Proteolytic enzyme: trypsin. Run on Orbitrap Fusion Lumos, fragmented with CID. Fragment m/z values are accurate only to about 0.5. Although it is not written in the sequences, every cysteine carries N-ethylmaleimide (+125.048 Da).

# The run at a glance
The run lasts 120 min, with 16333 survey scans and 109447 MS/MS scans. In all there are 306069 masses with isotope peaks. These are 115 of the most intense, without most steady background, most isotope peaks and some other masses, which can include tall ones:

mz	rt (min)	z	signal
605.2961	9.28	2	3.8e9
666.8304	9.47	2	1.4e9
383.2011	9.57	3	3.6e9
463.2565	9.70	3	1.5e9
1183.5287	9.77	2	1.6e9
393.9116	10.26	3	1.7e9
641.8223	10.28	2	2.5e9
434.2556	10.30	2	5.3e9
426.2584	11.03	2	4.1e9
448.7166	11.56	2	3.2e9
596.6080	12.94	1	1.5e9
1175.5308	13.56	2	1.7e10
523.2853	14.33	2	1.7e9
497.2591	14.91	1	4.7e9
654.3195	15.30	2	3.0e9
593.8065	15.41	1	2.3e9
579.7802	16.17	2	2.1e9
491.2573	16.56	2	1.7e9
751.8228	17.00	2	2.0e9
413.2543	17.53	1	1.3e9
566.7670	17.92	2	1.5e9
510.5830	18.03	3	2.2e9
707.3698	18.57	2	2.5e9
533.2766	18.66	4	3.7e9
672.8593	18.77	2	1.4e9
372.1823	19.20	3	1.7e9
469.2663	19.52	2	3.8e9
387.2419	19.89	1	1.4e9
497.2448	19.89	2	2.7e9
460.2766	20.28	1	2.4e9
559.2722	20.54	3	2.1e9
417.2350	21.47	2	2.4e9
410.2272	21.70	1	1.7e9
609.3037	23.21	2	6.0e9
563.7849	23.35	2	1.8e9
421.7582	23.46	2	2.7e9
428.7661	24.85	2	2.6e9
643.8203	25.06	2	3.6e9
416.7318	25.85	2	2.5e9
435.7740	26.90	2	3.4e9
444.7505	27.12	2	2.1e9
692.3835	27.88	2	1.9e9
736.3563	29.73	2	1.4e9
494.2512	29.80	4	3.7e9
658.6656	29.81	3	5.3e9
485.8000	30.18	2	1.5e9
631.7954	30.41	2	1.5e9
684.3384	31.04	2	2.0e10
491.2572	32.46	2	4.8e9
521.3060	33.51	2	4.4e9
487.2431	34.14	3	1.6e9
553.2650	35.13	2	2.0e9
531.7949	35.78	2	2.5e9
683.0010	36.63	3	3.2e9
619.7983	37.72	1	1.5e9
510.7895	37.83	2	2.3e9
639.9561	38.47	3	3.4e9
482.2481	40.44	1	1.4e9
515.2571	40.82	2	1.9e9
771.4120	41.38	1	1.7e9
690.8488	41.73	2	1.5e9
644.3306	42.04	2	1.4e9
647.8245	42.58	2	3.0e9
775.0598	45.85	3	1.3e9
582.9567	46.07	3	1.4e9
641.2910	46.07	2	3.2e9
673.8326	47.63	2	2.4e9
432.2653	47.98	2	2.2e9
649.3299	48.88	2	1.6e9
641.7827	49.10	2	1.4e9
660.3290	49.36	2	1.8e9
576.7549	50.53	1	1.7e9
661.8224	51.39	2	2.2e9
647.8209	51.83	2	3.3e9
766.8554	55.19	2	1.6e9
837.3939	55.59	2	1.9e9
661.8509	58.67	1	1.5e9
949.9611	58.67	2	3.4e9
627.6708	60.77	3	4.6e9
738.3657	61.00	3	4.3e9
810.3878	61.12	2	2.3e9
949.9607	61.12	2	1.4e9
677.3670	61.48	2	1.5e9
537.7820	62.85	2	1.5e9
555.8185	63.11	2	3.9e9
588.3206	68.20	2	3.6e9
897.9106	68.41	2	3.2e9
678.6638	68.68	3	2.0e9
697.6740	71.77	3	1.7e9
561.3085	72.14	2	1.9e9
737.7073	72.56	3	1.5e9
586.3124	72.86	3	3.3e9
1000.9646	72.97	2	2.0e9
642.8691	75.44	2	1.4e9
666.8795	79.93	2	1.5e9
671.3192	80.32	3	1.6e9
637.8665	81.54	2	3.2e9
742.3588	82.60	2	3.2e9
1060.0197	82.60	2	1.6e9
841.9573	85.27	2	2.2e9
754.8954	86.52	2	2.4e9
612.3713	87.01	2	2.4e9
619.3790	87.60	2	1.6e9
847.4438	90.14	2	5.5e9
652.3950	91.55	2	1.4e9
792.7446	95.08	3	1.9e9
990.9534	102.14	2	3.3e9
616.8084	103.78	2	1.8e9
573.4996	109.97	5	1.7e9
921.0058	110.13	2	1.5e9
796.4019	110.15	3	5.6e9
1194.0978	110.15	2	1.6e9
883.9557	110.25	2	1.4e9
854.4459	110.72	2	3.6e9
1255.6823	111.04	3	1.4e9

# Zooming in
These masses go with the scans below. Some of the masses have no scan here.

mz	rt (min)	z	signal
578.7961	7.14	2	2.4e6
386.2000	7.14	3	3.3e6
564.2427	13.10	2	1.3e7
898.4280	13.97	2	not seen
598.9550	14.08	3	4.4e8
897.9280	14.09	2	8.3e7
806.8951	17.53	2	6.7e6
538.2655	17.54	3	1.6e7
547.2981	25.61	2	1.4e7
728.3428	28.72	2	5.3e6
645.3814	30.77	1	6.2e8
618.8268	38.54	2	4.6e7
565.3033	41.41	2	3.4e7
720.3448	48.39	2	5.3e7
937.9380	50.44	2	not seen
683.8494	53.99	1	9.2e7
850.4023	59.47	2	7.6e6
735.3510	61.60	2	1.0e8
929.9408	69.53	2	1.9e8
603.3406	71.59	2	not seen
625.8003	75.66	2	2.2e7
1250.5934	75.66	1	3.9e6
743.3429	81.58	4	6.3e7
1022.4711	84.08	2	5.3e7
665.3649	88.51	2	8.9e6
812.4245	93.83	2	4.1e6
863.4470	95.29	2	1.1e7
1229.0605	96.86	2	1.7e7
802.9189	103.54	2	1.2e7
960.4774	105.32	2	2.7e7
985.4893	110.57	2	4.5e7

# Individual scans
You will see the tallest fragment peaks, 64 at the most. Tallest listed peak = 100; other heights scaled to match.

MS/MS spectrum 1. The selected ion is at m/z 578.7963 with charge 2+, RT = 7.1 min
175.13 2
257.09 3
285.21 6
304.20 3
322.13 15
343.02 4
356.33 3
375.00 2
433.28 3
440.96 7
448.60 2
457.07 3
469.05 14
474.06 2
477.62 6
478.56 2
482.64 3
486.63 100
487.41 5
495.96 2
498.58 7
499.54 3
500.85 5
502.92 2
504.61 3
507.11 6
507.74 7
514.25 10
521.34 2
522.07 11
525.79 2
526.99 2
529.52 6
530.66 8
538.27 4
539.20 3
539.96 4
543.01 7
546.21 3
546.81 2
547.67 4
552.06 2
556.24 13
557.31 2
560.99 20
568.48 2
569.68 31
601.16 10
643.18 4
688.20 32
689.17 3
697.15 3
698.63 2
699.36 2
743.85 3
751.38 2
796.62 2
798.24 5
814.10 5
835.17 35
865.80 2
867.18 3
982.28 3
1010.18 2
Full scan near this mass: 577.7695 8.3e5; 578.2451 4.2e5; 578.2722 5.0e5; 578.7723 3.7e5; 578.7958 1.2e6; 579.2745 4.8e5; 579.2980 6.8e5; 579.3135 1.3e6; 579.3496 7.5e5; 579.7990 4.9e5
Peak labels:
| m/z | ion |
|---|---|
| 486.63 | y9++ |
| 835.17 | y8+ |
| 688.20 | y7+ |
| 569.68 | parent-H2O++ |
| 322.13 | b3+ |
| 469.05 | b4+ |
| 556.24 | b5+ |
| 522.07 | y10++ |
| 514.25 | y5+ |
| 601.16 | y6+ |
| 343.02 | y3+ |
| 538.27 | b5-H2O+ |
| 643.18 | b6+ |
| 982.28 | b10+ |
| 457.07 | y4+ |
| 304.20 | b3-H2O+ |
| 689.17 | y7+ M+1 |
| 557.31 | b5+ M+1 |
Call: IAHFSSGNPAR 0.99

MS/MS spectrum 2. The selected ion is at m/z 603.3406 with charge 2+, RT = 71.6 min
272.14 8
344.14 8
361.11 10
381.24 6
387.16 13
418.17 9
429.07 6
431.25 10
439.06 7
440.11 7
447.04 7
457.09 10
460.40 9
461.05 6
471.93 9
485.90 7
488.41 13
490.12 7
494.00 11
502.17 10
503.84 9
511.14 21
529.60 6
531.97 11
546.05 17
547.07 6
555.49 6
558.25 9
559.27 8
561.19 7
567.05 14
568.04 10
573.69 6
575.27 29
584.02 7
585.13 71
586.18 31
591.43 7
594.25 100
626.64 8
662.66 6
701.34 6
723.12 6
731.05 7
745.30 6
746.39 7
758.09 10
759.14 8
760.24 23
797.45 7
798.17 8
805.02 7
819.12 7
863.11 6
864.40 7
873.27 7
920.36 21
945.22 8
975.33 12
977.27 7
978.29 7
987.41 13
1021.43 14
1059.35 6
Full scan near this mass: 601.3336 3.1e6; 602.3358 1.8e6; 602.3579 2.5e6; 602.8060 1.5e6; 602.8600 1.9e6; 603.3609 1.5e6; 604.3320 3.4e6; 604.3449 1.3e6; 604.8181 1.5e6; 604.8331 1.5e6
Peak labels: none
Call: no confident match

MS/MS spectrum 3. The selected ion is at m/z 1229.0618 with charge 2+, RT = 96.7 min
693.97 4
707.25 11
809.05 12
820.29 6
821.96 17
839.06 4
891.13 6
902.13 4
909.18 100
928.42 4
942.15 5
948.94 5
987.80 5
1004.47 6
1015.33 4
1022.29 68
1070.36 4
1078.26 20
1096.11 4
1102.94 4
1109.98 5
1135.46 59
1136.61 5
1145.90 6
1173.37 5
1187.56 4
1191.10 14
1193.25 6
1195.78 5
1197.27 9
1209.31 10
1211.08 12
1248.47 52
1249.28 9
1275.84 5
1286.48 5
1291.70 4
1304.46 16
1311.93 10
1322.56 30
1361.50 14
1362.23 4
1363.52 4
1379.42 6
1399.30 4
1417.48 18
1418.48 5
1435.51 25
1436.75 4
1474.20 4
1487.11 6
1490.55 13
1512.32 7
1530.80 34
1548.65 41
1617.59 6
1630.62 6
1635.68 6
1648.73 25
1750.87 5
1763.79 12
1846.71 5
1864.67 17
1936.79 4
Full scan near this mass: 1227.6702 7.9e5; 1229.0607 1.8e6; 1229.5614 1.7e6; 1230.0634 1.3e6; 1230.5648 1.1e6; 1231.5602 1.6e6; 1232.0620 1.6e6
Peak labels:
| m/z | ion |
|---|---|
| 909.18 | y9+ |
| 1022.29 | y10+ |
| 1135.46 | y11+ |
| 1248.47 | y12+ |
| 1548.65 | b14+ |
| 1322.56 | b12+ |
| 1435.51 | b13+ |
| 1648.73 | y16+ |
| 1078.26 | b10-H2O+ |
| 1417.48 | b13-H2O+ |
| 1864.67 | y18+ |
| 821.96 | y8+ |
| 1304.46 | b12-H2O+ |
| 1361.50 | y13+ |
| 1490.55 | y14+ |
| 1763.79 | y17+ |
| 809.05 | b7+ |
| 707.25 | y7+ |
| 1209.31 | b11+ |
| 1249.28 | y12+ M+1 |
| 1630.62 | y16-H2O+ |
| 1617.59 | b15-H2O+ |
| 1635.68 | b15+ |
| 891.13 | y9-H2O+ |
| 1136.61 | y11+ M+1 |
| 1846.71 | y18-H2O+ |
| 693.97 | b6+ |
| 1936.79 | b18+ |
| 1096.11 | b10+ |
Call: N(+0.98)GEYQTDGTEILLLSDGEDSTAK 0.98

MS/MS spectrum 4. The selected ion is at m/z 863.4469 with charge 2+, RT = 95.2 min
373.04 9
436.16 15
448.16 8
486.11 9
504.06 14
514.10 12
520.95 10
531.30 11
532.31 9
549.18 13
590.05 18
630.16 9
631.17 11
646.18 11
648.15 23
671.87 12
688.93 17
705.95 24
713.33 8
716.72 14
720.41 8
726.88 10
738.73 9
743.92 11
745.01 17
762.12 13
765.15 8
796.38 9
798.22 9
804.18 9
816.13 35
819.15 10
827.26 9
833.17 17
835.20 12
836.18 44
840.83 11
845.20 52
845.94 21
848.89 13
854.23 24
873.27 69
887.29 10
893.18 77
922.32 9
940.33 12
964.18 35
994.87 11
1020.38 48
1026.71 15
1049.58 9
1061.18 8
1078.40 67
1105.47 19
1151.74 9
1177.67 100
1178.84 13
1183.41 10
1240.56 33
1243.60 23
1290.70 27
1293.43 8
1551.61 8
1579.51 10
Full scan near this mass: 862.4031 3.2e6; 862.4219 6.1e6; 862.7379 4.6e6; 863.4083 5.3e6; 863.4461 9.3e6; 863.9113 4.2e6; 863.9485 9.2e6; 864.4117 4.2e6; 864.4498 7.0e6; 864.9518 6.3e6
Peak labels:
| m/z | ion |
|---|---|
| 1177.67 | y10+ |
| 893.18 | y7+ |
| 1078.40 | y9+ |
| 964.18 | y8+ |
| 1290.70 | y11+ |
| 854.23 | parent-H2O++ |
| 648.15 | b6+ |
| 833.17 | b8+ |
| 436.16 | b4+ |
| 1178.84 | y10+ M+1 |
| 762.12 | b7+ |
| 549.18 | b5+ |
| 631.17 | b6-NH3+ |
| 1579.51 | b14+ |
| 630.16 | b6-H2O+ |
| 796.38 | y6+ |
| 373.04 | y3+ |
Call: GTNYIVNAPEMYLIK 0.99

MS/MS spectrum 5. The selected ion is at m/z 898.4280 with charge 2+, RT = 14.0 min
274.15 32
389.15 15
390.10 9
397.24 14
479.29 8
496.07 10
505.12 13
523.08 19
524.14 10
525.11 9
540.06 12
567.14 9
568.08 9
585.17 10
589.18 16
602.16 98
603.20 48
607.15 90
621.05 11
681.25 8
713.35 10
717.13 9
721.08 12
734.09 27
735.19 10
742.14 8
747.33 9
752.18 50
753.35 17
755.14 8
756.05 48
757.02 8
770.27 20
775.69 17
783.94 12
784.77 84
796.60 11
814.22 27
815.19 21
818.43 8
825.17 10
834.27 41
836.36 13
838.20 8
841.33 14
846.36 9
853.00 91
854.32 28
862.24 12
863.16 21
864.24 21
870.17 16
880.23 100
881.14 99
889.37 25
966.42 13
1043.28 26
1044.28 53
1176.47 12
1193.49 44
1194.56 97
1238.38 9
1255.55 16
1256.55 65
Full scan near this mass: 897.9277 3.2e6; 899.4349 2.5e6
Peak labels:
| m/z | ion |
|---|---|
| 602.16 | y5+ |
| 784.77 | y15++ |
| 752.18 | b8+ |
| 756.05 | y14++ |
| 603.20 | y5+ M+1 |
| 1193.49 | b12+ |
| 814.22 | y7+ |
| 1043.28 | y9+ |
| 523.08 | b6-NH3+ |
| 753.35 | b8+ M+1 |
| 1255.55 | y11+ |
| 505.12 | y4+ |
| 1176.47 | b12-NH3+ |
| 540.06 | b6+ |
| 1238.38 | y11-NH3+ |
| 717.13 | y6+ |
| 390.10 | y3+ |
Call: NLGPGTPDTKPDPDENK picked at isotope +1 0.80 / N(+0.98)LGPGTPDTKPDPDENK 0.15

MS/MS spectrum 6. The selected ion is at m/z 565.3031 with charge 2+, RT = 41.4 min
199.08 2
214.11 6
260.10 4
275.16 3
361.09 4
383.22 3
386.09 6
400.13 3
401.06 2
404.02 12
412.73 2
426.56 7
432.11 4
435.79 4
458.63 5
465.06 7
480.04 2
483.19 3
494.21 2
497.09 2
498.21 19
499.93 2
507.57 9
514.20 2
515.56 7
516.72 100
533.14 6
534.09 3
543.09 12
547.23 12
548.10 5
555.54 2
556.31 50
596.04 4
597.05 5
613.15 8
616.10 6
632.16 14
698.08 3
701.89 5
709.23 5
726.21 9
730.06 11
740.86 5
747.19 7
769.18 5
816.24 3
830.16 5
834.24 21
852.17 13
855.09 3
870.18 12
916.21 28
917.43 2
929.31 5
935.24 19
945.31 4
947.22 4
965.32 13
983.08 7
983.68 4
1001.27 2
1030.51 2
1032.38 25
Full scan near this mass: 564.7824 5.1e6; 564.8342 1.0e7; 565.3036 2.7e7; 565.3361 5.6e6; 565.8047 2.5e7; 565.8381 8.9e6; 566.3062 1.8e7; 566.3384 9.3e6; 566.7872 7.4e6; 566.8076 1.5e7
Peak labels:
| m/z | ion |
|---|---|
| 556.31 | parent-H2O++ |
| 916.21 | y7+ |
| 965.32 | b8-H2O+ |
| 404.02 | y3+ |
| 730.06 | y6+ |
| 726.21 | b6+ |
| 613.15 | b5+ |
| 515.56 | y8++ |
| 616.10 | y5+ |
| 709.23 | b6-NH3+ |
| 596.04 | b5-NH3+ |
Call: VNWNVIEQK 0.99

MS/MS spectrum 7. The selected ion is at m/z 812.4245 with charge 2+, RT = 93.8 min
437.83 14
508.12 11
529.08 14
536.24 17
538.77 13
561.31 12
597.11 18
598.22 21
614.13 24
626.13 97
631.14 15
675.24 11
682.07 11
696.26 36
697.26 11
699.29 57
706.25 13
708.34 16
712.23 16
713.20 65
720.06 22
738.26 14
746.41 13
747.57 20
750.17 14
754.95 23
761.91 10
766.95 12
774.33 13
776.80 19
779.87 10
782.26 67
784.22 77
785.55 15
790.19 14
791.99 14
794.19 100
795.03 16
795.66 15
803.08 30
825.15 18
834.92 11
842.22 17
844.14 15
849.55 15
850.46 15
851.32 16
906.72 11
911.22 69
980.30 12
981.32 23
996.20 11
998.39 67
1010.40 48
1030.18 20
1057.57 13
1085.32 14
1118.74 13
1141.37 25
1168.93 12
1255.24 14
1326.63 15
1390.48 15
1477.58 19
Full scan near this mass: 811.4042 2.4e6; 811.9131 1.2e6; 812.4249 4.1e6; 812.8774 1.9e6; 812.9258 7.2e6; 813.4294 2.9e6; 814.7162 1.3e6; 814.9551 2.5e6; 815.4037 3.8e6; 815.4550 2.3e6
Peak labels:
| m/z | ion |
|---|---|
| 626.13 | y6+ |
| 911.22 | y9+ |
| 998.39 | b10+ |
| 782.26 | y8+ |
| 713.20 | b7+ |
| 1010.40 | y10+ |
| 696.26 | b7-NH3+ |
| 803.08 | parent-H2O++ |
| 1141.37 | y11+ |
| 614.13 | b6+ |
| 981.32 | b10-NH3+ |
| 1477.58 | b15+ |
| 776.80 | y15++ |
| 825.15 | b8-NH3+ |
| 597.11 | b6-NH3+ |
| 842.22 | b8+ |
| 1390.48 | b14+ |
| 1085.32 | b11+ |
| 980.30 | b10-H2O+ |
| 697.26 | b7-NH3+ M+1 |
Call: ALLANMVEGVSTGFSK 0.99

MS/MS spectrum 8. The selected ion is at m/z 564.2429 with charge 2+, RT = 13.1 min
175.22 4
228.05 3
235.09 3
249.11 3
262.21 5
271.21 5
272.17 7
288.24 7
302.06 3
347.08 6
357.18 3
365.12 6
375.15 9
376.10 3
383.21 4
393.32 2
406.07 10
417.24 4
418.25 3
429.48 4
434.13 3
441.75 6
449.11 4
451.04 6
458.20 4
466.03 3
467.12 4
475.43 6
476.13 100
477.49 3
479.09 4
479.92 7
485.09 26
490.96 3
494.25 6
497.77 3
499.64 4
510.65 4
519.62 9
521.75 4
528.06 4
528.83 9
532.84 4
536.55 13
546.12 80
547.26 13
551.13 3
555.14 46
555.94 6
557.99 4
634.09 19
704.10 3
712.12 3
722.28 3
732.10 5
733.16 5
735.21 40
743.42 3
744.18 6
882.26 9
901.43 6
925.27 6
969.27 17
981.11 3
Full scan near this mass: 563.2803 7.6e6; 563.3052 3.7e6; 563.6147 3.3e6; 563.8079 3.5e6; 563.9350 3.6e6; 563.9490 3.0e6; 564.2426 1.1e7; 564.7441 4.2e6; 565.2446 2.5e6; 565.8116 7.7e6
Peak labels:
| m/z | ion |
|---|---|
| 476.13 | b5-H2O+ |
| 555.14 | parent-H2O++ |
| 735.21 | y6+ |
| 485.09 | y8++ |
| 634.09 | y5+ |
| 969.27 | y8+ |
| 406.07 | y4+ |
| 528.83 | y9++ |
| 882.26 | y7+ |
| 519.62 | y9-H2O++ |
| 375.15 | b4-H2O+ |
| 925.27 | a9+ |
| 365.12 | a4+ |
| 494.25 | b5+ |
| 722.28 | b6+ |
| 704.10 | b6-H2O+ |
| 376.10 | b4-H2O+ M+1 |
| 228.05 | b3-H2O+ |
Call: ASSFTCGSSR 0.99

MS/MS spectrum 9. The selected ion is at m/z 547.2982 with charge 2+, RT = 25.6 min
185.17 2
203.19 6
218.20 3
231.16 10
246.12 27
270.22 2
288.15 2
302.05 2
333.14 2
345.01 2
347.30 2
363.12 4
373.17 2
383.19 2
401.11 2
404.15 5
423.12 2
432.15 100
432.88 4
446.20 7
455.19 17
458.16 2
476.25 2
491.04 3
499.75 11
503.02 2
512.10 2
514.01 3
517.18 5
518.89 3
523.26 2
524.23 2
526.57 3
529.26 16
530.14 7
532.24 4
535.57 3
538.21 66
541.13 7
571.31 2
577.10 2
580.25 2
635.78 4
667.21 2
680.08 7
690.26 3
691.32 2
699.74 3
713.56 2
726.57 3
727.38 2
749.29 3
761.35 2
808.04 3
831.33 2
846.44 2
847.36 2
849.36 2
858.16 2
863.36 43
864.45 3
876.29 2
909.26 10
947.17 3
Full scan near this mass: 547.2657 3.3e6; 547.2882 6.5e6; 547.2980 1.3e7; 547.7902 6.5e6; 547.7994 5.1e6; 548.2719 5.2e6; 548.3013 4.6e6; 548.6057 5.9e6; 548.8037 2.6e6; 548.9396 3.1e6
Peak labels:
| m/z | ion |
|---|---|
| 538.21 | parent-H2O++ |
| 455.19 | y8++ |
| 909.26 | y8+ |
| 680.08 | y6+ |
| 517.18 | y5+ |
| 404.15 | y4+ |
| 947.17 | b9+ |
| 690.26 | b6+ |
| 761.35 | b7+ |
| 876.29 | b8+ |
Call: LATQYLADAK 0.99

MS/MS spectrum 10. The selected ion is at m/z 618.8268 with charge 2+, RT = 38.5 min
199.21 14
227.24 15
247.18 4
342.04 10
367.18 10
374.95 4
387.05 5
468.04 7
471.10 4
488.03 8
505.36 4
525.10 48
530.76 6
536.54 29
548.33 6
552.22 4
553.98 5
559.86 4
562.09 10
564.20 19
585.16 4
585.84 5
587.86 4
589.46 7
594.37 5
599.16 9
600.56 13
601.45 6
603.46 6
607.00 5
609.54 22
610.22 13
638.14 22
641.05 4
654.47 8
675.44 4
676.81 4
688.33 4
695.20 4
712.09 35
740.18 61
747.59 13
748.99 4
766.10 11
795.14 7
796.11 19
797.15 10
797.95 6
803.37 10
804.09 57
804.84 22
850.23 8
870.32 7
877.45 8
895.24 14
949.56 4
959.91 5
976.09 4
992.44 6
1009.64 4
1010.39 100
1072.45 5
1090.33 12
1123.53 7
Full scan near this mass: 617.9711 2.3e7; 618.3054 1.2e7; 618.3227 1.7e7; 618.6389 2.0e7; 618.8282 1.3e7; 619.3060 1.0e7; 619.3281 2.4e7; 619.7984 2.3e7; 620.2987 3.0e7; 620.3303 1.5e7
Peak labels:
| m/z | ion |
|---|---|
| 1010.39 | y9+ |
| 525.10 | y5+ |
| 712.09 | b6+ |
| 638.14 | y6+ |
| 609.54 | parent-H2O++ |
| 227.24 | b2+ |
| 895.24 | y8+ |
| 199.21 | a2+ |
| 1090.33 | b10+ |
| 766.10 | y7+ |
| 562.09 | y10++ |
| 342.04 | b3+ |
| 367.18 | y3+ |
| 599.16 | b5+ |
| 468.04 | y4+ |
| 870.32 | b8+ |
| 1123.53 | y10+ |
| 992.44 | y9-H2O+ |
| 1072.45 | b10-H2O+ |
| 471.10 | b4+ |
| 695.20 | b6-NH3+ |
Call: LLDEQIGTGYK 0.99

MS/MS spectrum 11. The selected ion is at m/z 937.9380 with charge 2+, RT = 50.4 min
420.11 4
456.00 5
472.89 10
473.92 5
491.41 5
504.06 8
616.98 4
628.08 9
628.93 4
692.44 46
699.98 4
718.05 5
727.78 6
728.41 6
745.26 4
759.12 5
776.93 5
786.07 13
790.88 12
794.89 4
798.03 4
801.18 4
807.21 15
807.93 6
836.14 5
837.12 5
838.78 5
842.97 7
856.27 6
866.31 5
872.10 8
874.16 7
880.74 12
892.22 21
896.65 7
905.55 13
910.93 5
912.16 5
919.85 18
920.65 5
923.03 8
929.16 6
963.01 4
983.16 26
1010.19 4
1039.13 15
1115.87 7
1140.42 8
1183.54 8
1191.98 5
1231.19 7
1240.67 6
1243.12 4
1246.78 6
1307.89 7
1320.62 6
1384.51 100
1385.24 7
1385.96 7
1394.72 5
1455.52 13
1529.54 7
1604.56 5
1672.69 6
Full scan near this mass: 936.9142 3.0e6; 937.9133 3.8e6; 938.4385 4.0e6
Peak labels:
| m/z | ion |
|---|---|
| 1384.51 | y12+ |
| 692.44 | y6+ |
| 807.21 | y15++ |
| 1039.13 | y9+ |
| 1455.52 | y13+ |
| 880.74 | y16++ |
| 472.89 | b5-H2O+ |
| 504.06 | y4+ |
| 1183.54 | b11+ |
| 1140.42 | y10+ |
| 728.41 | y13++ |
| 1672.69 | a16+ |
| 718.05 | b7-NH3+ |
| 836.14 | b8+ |
| 420.11 | b4+ |
Call: NFGTAPFTTM(+15.99)VSTSQNR 0.99

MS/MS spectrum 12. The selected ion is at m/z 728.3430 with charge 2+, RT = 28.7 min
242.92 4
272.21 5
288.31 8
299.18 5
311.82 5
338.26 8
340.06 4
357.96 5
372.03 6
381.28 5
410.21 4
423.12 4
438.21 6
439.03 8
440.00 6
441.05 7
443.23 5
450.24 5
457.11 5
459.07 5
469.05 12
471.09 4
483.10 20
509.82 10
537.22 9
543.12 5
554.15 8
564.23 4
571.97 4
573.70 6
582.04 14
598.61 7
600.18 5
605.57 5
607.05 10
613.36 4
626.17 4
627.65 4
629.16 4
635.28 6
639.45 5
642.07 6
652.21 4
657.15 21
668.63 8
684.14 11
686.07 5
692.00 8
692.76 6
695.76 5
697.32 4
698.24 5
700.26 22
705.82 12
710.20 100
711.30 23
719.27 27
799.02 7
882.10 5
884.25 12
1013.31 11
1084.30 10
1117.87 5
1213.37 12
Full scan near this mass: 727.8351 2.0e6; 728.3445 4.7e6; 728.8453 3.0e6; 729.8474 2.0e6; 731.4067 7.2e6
Peak labels:
| m/z | ion |
|---|---|
| 719.27 | parent-H2O++ |
| 657.15 | y5+ |
| 1213.37 | y10+ |
| 884.25 | y7+ |
| 1013.31 | y8+ |
| 607.05 | y10++ |
| 1084.30 | y9+ |
| 554.15 | b5-H2O+ |
| 439.03 | y3+ |
| 372.03 | b3+ |
| 686.07 | b6+ |
| 242.92 | b2+ |
| 571.97 | b5+ |
Call: IEEAENLM(+15.99)ATYR 0.99

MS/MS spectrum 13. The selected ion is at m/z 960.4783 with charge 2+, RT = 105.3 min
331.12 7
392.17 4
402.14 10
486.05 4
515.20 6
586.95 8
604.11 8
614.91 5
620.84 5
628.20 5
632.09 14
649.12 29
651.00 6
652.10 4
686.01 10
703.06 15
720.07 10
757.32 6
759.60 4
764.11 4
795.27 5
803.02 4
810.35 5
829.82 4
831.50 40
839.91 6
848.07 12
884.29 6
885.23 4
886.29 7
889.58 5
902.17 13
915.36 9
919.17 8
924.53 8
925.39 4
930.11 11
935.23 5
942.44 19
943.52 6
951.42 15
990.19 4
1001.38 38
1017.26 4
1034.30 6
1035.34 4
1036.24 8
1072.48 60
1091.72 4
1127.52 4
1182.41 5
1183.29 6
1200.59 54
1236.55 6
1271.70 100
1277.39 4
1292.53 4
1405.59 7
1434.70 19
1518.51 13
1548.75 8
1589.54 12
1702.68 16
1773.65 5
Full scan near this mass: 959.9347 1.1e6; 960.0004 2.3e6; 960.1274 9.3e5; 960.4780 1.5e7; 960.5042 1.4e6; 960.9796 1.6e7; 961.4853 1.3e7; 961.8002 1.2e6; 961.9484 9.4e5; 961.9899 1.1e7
Peak labels:
| m/z | ion |
|---|---|
| 1271.70 | y12+ |
| 1072.48 | y10+ |
| 1200.59 | y11+ |
| 831.50 | y15++ or b7-NH3+ |
| 1001.38 | y9+ |
| 649.12 | b5+ |
| 1434.70 | y13+ |
| 1702.68 | b15+ |
| 703.06 | b6-NH3+ |
| 951.42 | parent-H2O++ |
| 632.09 | b5-NH3+ |
| 1518.51 | b13+ |
| 902.17 | b8-NH3+ |
| 1589.54 | b14+ |
| 848.07 | b7+ |
| 402.14 | y4+ |
| 720.07 | b6+ |
| 919.17 | b8+ |
| 1548.75 | y14+ |
| 331.12 | y3+ |
| 1405.59 | b12+ |
| 886.29 | y8+ |
| 757.32 | y7+ |
| 515.20 | y5+ |
| 1034.30 | b9+ |
| 628.20 | y6+ |
| 1182.41 | y11-H2O+ |
| 1773.65 | b16+ |
| 486.05 | b4+ |
| 1017.26 | b9-NH3+ |
| 1035.34 | b9+ M+1 |
| 1292.53 | b11+ |
Call: AWNNYAQADEELLALAK 0.99

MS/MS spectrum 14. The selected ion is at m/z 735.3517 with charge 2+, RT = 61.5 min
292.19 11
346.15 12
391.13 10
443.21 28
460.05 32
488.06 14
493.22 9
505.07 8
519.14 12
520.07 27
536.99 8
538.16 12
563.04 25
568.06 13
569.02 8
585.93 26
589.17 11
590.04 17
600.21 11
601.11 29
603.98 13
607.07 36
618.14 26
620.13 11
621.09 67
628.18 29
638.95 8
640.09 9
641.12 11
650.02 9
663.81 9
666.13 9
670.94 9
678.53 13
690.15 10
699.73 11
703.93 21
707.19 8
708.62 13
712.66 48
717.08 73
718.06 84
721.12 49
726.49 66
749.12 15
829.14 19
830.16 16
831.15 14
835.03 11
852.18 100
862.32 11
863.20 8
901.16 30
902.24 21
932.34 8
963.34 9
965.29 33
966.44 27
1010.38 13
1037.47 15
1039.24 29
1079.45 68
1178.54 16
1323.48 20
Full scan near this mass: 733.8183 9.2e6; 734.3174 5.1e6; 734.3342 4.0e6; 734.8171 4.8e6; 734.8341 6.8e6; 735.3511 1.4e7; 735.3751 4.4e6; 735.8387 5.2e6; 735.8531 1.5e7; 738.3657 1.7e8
Peak labels:
| m/z | ion |
|---|---|
| 852.18 | y7+ |
| 1079.45 | y9+ |
| 726.49 | parent-H2O++ |
| 721.12 | y6+ |
| 607.07 | y5+ |
| 965.29 | y8+ |
| 460.05 | y4+ |
| 601.11 | b6-NH3+ |
| 618.14 | b6+ |
| 1178.54 | y10+ |
| 749.12 | b7+ |
| 488.06 | b5-NH3+ |
| 1010.38 | b9+ |
| 346.15 | y3+ |
| 589.17 | y5-H2O+ |
| 699.73 | y12++ |
| 600.21 | b6-H2O+ |
| 391.13 | b4+ |
| 505.07 | b5+ |
Call: AGYVNLMNFNNGR 0.99

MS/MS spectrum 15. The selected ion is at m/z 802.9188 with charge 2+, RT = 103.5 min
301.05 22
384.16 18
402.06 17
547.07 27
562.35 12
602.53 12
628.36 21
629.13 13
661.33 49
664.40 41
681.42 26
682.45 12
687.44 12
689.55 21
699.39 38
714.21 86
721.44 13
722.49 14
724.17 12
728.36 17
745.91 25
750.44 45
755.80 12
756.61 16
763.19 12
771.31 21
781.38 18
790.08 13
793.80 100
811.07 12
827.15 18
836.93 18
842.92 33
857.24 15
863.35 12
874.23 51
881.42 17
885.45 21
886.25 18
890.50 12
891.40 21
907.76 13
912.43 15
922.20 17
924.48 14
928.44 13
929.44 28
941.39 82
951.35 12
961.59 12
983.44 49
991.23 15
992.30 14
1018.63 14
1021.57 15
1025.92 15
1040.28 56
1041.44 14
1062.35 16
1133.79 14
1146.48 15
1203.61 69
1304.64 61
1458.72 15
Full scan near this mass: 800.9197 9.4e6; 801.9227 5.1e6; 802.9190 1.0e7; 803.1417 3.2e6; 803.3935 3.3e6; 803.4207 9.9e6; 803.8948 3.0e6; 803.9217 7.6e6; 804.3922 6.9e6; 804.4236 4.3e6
Peak labels:
| m/z | ion |
|---|---|
| 793.80 | parent-H2O++ |
| 714.21 | y6+ |
| 941.39 | y8+ |
| 1203.61 | y10+ |
| 1304.64 | y11+ |
| 1040.28 | y9+ |
| 664.40 | b5+ |
| 547.07 | b4-H2O+ |
| 745.91 | y12++ |
| 301.05 | b2+ |
| 891.40 | b7+ |
| 384.16 | b3-H2O+ |
| 402.06 | b3+ |
| 1458.72 | b12+ |
| 1041.44 | y9+ M+1 |
| 924.48 | y8-NH3+ |
| 602.53 | y10++ |
Call: NWTYVNLPIEDIK 0.99

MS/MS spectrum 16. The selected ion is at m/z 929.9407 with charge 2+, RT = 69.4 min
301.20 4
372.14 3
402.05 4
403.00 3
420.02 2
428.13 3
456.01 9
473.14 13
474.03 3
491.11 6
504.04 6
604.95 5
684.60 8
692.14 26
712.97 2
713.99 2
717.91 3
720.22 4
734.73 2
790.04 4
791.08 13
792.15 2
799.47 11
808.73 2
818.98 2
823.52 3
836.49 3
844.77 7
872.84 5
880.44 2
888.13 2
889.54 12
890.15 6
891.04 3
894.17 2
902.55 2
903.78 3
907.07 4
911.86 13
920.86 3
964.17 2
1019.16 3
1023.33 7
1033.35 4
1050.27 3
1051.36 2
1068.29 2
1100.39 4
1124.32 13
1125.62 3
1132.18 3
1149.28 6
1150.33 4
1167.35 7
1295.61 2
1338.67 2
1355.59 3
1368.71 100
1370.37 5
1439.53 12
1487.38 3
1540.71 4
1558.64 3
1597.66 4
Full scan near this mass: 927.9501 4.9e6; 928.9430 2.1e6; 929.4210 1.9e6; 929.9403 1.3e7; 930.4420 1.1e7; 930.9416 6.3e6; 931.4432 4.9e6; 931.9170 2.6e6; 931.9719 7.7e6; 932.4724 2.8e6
Relative to scan 11, the neutral mass is about 15.99 Da lighter. Shared peaks include scan 11's b4+, y4+ and y6+. Moved by the same mass: scan 11's b11+ to 1167.35, y9+ to 1023.33, y10+ to 1124.32, y12+ to 1368.71, y13+ to 1439.53.
Peak labels:
| m/z | ion |
|---|---|
| 1368.71 | y12+ |
| 692.14 | y6+ |
| 473.14 | b5-H2O+ |
| 791.08 | y7+ |
| 1124.32 | y10+ |
| 1439.53 | y13+ |
| 799.47 | y15++ |
| 684.60 | y12++ |
| 1167.35 | b11+ |
| 1023.33 | y9+ |
| 504.04 | y4+ |
| 1149.28 | b11-H2O+ |
| 491.11 | b5+ |
| 872.84 | y16++ |
| 1597.66 | y15+ |
| 402.05 | b4-H2O+ |
| 1540.71 | y14+ |
| 720.22 | y13++ |
| 1050.27 | b10-H2O+ |
| 1355.59 | b13+ |
| 920.86 | parent-H2O++ |
| 1068.29 | b10+ |
| 420.02 | b4+ |
| 792.15 | y7+ M+1 |
Call: NFGTAPFTTMVSTSQNR 0.99

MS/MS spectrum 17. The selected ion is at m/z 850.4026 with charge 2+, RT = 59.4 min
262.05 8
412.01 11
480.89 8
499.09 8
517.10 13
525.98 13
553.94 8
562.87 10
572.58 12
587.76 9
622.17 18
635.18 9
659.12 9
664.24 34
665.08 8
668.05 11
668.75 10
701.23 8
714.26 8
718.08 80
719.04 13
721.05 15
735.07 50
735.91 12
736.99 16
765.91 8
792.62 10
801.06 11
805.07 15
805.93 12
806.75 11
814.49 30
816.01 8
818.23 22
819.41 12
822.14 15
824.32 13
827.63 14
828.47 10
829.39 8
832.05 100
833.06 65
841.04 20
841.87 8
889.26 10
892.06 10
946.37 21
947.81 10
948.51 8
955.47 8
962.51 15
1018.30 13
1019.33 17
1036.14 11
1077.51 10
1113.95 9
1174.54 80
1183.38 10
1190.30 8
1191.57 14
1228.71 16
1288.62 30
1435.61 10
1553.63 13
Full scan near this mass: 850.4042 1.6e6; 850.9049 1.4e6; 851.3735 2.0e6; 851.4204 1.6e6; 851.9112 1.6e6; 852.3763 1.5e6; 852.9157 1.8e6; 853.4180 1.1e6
Peak labels:
| m/z | ion |
|---|---|
| 1174.54 | y10+ |
| 718.08 | y12++ |
| 735.07 | y6+ |
| 664.24 | y5+ |
| 1288.62 | y11+ |
| 1019.33 | b9-NH3+ |
| 721.05 | b6-NH3+ |
| 962.51 | y8+ |
| 525.98 | b4+ |
| 517.10 | y4+ |
| 1553.63 | b13+ |
| 1018.30 | b9-H2O+ |
| 735.91 | y6+ M+1 |
| 412.01 | b3+ |
| 1183.38 | b10+ |
| 1077.51 | y9+ |
| 1435.61 | y12+ |
| 587.76 | y10++ |
| 499.09 | y4-H2O+ |
| 665.08 | y5+ M+1 |
Call: TYM(+15.99)NPDNLAFQEIK 0.99

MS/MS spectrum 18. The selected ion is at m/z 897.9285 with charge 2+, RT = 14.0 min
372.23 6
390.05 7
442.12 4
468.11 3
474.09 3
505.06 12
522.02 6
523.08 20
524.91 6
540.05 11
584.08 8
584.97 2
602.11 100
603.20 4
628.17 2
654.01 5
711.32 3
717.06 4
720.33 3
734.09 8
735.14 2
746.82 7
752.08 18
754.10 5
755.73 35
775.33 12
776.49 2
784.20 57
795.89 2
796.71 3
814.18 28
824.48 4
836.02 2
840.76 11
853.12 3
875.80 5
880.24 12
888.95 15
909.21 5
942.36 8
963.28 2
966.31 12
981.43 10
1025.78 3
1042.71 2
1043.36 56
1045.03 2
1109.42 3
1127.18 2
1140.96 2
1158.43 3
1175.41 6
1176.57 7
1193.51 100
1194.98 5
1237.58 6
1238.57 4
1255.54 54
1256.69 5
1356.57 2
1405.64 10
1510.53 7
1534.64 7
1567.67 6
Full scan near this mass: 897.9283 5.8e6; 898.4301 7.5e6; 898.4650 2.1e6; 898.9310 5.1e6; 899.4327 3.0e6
Peak labels:
| m/z | ion |
|---|---|
| 602.11 | y5+ |
| 1193.51 | b12+ |
| 784.20 | y15++ |
| 1043.36 | y9+ |
| 1255.54 | y11+ |
| 755.73 | y14++ |
| 814.18 | y7+ |
| 523.08 | b6-NH3+ |
| 752.08 | b8+ |
| 888.95 | parent-H2O++ |
| 505.06 | y4+ |
| 775.33 | y15-H2O++ |
| 840.76 | y16++ |
| 540.05 | b6+ |
| 1405.64 | b14+ |
| 981.43 | b10+ |
| 584.08 | y5-H2O+ |
| 734.09 | b8-H2O+ |
| 942.36 | y8+ |
| 1176.57 | b12-NH3+ |
| 1534.64 | b15+ |
| 390.05 | y3+ |
| 1510.53 | y14+ |
| 1175.41 | b12-H2O+ |
| 1567.67 | y15+ |
| 1237.58 | y11-H2O+ |
| 1256.69 | y11+ M+1 |
| 603.20 | y5+ M+1 |
| 717.06 | y6+ |
| 1158.43 | y10+ |
| 853.12 | b9+ |
| 584.97 | y5-H2O+ M+1 |
| 628.17 | y11++ |
| 963.28 | b10-H2O+ |
| 1356.57 | y12+ |
Call: NLGPGTPDTKPDPDENK 0.99

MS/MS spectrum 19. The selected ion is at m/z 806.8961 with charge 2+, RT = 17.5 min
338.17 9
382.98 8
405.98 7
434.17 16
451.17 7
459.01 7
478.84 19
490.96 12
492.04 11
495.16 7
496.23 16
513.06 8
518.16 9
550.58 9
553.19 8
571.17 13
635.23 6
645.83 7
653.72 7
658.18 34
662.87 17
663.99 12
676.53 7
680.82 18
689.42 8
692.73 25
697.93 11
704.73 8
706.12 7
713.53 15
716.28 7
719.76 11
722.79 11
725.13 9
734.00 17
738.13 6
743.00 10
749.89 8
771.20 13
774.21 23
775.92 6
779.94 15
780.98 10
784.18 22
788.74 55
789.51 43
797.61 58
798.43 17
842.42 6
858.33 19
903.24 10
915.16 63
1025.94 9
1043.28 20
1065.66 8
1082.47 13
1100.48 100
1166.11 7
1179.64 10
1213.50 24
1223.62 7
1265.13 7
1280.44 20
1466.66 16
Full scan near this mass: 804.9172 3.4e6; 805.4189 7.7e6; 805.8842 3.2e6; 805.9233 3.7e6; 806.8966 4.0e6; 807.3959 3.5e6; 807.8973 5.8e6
Peak labels:
| m/z | ion |
|---|---|
| 1100.48 | y10+ |
| 915.16 | y8+ |
| 797.61 | parent-H2O++ |
| 658.18 | y5+ |
| 692.73 | y13++ |
| 1213.50 | y11+ |
| 1043.28 | y9+ |
| 1280.44 | b14+ |
| 858.33 | y7+ |
| 434.17 | y3+ |
| 496.23 | b6-NH3+ |
| 1466.66 | b15+ |
| 771.20 | y6+ |
| 571.17 | y4+ |
| 1082.47 | y10-H2O+ |
| 550.58 | y10++ |
| 513.06 | b6+ |
| 553.19 | y4-H2O+ or b7-NH3+ |
| 382.98 | b5-NH3+ |
| 749.89 | y14++ |
| 495.16 | b6-H2O+ |
| 738.13 | b9-NH3+ |
| 842.42 | b10+ |
Call: GGNGNLGQGSLSHTWK 0.99

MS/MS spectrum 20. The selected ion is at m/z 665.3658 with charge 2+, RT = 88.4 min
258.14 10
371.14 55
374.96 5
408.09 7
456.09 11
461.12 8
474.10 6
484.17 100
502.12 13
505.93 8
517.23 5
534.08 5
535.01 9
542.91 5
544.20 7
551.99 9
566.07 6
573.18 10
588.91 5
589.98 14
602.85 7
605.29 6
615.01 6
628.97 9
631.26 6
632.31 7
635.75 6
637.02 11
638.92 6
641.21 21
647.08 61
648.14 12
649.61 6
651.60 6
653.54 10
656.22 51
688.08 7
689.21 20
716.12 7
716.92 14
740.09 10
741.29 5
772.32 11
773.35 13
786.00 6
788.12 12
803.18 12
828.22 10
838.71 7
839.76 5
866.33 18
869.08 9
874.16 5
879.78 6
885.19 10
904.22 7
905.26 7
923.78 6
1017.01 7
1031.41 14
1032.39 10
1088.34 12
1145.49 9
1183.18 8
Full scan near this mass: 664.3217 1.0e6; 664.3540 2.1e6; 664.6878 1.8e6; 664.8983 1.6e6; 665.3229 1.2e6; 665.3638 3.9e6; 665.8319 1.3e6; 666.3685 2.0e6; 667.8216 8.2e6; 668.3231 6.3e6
Peak labels:
| m/z | ion |
|---|---|
| 656.22 | parent-H2O++ |
| 641.21 | b6+ |
| 689.21 | y6+ |
| 589.98 | y5+ |
| 788.12 | y7+ |
| 740.09 | b7+ |
| 573.18 | y10++ or y5-NH3+ |
| 869.08 | b8+ |
| 1145.49 | y10+ |
| 1183.18 | b11+ |
| 461.12 | y4+ |
Call: ALLDEVVENSLK 0.99

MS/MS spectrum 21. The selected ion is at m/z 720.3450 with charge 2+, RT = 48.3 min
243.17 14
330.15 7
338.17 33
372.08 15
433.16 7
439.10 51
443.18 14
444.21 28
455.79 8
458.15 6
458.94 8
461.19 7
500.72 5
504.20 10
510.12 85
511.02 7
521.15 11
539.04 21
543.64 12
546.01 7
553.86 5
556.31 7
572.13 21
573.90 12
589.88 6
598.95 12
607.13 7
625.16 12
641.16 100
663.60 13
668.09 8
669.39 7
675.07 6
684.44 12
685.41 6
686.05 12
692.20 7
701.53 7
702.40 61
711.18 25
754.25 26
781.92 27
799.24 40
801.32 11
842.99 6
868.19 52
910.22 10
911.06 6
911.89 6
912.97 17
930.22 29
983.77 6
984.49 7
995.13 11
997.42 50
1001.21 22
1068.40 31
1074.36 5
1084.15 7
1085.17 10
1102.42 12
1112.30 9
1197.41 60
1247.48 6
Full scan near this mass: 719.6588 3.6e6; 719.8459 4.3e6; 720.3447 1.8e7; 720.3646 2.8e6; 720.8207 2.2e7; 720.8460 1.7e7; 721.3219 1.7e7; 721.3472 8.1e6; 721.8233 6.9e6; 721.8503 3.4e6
Relative to scan 12, the neutral mass is about 16.00 Da lighter. Shared peaks include scan 12's b2+, b3+, b5+, b6+ and y3+. Moved by the same mass: that scan's y5+ to 641.16, y7+ to 868.19, y8+ to 997.42, y9+ to 1068.40, y10+ to 1197.41.
Peak labels:
| m/z | ion |
|---|---|
| 641.16 | y5+ |
| 510.12 | y4+ |
| 1197.41 | y10+ |
| 868.19 | y7+ |
| 439.10 | y3+ |
| 997.42 | y8+ |
| 799.24 | b7+ |
| 338.17 | y2+ |
| 1068.40 | y9+ |
| 930.22 | b8+ |
| 754.25 | y6+ |
| 711.18 | parent-H2O++ |
| 1001.21 | b9+ |
| 572.13 | b5+ |
| 372.08 | b3+ |
| 443.18 | b4+ |
| 243.17 | b2+ |
| 663.60 | y11++ |
| 686.05 | b6+ |
| 1102.42 | b10+ |
| 668.09 | b6-H2O+ |
| 511.02 | y4+ M+1 |
| 1247.48 | b11-H2O+ |
| 1074.36 | a10+ |
Call: IEEAENLMATYR 0.99

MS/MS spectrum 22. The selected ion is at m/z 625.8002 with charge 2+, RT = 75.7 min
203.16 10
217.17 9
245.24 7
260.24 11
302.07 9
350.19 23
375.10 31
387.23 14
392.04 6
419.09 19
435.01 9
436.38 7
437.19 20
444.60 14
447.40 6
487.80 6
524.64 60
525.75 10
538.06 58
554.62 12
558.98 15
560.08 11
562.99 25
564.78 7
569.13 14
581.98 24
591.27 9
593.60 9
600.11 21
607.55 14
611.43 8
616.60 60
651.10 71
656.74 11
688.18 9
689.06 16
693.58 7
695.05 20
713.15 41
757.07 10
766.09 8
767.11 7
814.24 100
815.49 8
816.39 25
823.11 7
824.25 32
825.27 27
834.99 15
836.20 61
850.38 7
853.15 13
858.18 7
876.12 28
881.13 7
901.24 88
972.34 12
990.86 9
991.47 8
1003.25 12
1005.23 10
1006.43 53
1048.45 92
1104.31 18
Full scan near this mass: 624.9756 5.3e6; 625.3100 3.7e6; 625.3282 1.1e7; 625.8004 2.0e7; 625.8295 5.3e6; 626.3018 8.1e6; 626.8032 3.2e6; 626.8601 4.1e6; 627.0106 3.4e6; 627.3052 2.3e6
Peak labels:
| m/z | ion |
|---|---|
| 814.24 | y6+ |
| 1048.45 | y8+ |
| 901.24 | y7+ |
| 651.10 | y5+ |
| 524.64 | y8++ |
| 616.60 | parent-H2O++ |
| 538.06 | y4+ |
| 713.15 | b6+ |
| 375.10 | y3+ |
| 876.12 | b7+ |
| 350.19 | b3+ |
| 600.11 | b5+ |
| 695.05 | b6-H2O+ |
| 437.19 | b4+ |
| 419.09 | b4-H2O+ |
| 1104.31 | b9+ |
| 260.24 | y2+ |
| 203.16 | b2+ |
| 991.47 | b8+ |
| 858.18 | b7-H2O+ |
Call: SDFSYLYDLK 0.99

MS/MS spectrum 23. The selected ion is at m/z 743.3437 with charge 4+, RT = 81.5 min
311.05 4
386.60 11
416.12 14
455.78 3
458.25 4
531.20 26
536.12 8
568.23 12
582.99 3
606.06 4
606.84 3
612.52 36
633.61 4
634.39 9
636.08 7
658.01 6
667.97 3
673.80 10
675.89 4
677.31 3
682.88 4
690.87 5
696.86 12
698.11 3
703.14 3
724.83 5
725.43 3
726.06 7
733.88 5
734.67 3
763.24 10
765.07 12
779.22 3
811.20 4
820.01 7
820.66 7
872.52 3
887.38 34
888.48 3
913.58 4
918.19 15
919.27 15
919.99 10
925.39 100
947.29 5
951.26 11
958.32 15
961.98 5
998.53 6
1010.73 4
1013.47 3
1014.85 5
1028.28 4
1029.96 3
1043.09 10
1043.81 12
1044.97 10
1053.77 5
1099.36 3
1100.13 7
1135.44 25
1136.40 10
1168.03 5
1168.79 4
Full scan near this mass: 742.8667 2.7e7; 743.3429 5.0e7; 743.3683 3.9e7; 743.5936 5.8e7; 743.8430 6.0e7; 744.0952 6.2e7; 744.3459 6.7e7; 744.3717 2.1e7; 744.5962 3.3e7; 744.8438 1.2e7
Peak labels:
| m/z | ion |
|---|---|
| 925.39 | y24+++ or b9-NH3+ |
| 612.52 | b17+++ |
| 887.38 | y23+++ |
| 1135.44 | y9+ |
| 918.19 | b17++ |
| 765.07 | y5+ |
| 1043.81 | y18++ |
| 386.60 | b7++ |
| 951.26 | y7+ |
| 1136.40 | y9+ M+1 |
| 636.08 | y4+ |
| 1014.85 | y17++ |
| 1168.03 | b22++ |
| 311.05 | b3+ |
Call: PVNPNLHIGICGEHGGDPSSVEFCNK 0.99

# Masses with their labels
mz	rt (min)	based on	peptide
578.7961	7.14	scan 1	IAHFSSGNPAR
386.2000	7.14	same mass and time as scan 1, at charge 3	IAHFSSGNPAR
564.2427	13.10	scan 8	ASSFTCGSSR
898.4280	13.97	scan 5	NLGPGTPDTKPDPDENK picked at isotope +1 (uncertain)
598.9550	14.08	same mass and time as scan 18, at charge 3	NLGPGTPDTKPDPDENK
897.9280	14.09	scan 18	NLGPGTPDTKPDPDENK
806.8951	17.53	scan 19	GGNGNLGQGSLSHTWK
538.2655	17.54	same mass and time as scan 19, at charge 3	GGNGNLGQGSLSHTWK
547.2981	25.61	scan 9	LATQYLADAK
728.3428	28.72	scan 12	IEEAENLM(+15.99)ATYR
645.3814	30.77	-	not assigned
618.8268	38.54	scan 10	LLDEQIGTGYK
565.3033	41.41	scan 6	VNWNVIEQK
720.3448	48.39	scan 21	IEEAENLMATYR
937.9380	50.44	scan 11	NFGTAPFTTM(+15.99)VSTSQNR
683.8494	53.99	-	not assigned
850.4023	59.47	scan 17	TYM(+15.99)NPDNLAFQEIK
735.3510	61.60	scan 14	AGYVNLMNFNNGR
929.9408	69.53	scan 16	NFGTAPFTTMVSTSQNR
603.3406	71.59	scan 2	not assigned
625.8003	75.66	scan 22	SDFSYLYDLK
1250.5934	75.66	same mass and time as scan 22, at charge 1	SDFSYLYDLK
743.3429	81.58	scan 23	PVNPNLHIGICGEHGGDPSSVEFCNK
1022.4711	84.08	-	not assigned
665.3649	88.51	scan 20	ALLDEVVENSLK
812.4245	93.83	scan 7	ALLANMVEGVSTGFSK
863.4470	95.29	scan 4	GTNYIVNAPEMYLIK
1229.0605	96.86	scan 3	N(+0.98)GEYQTDGTEILLLSDGEDSTAK
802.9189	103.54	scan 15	NWTYVNLPIEDIK
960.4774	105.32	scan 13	AWNNYAQADEELLALAK
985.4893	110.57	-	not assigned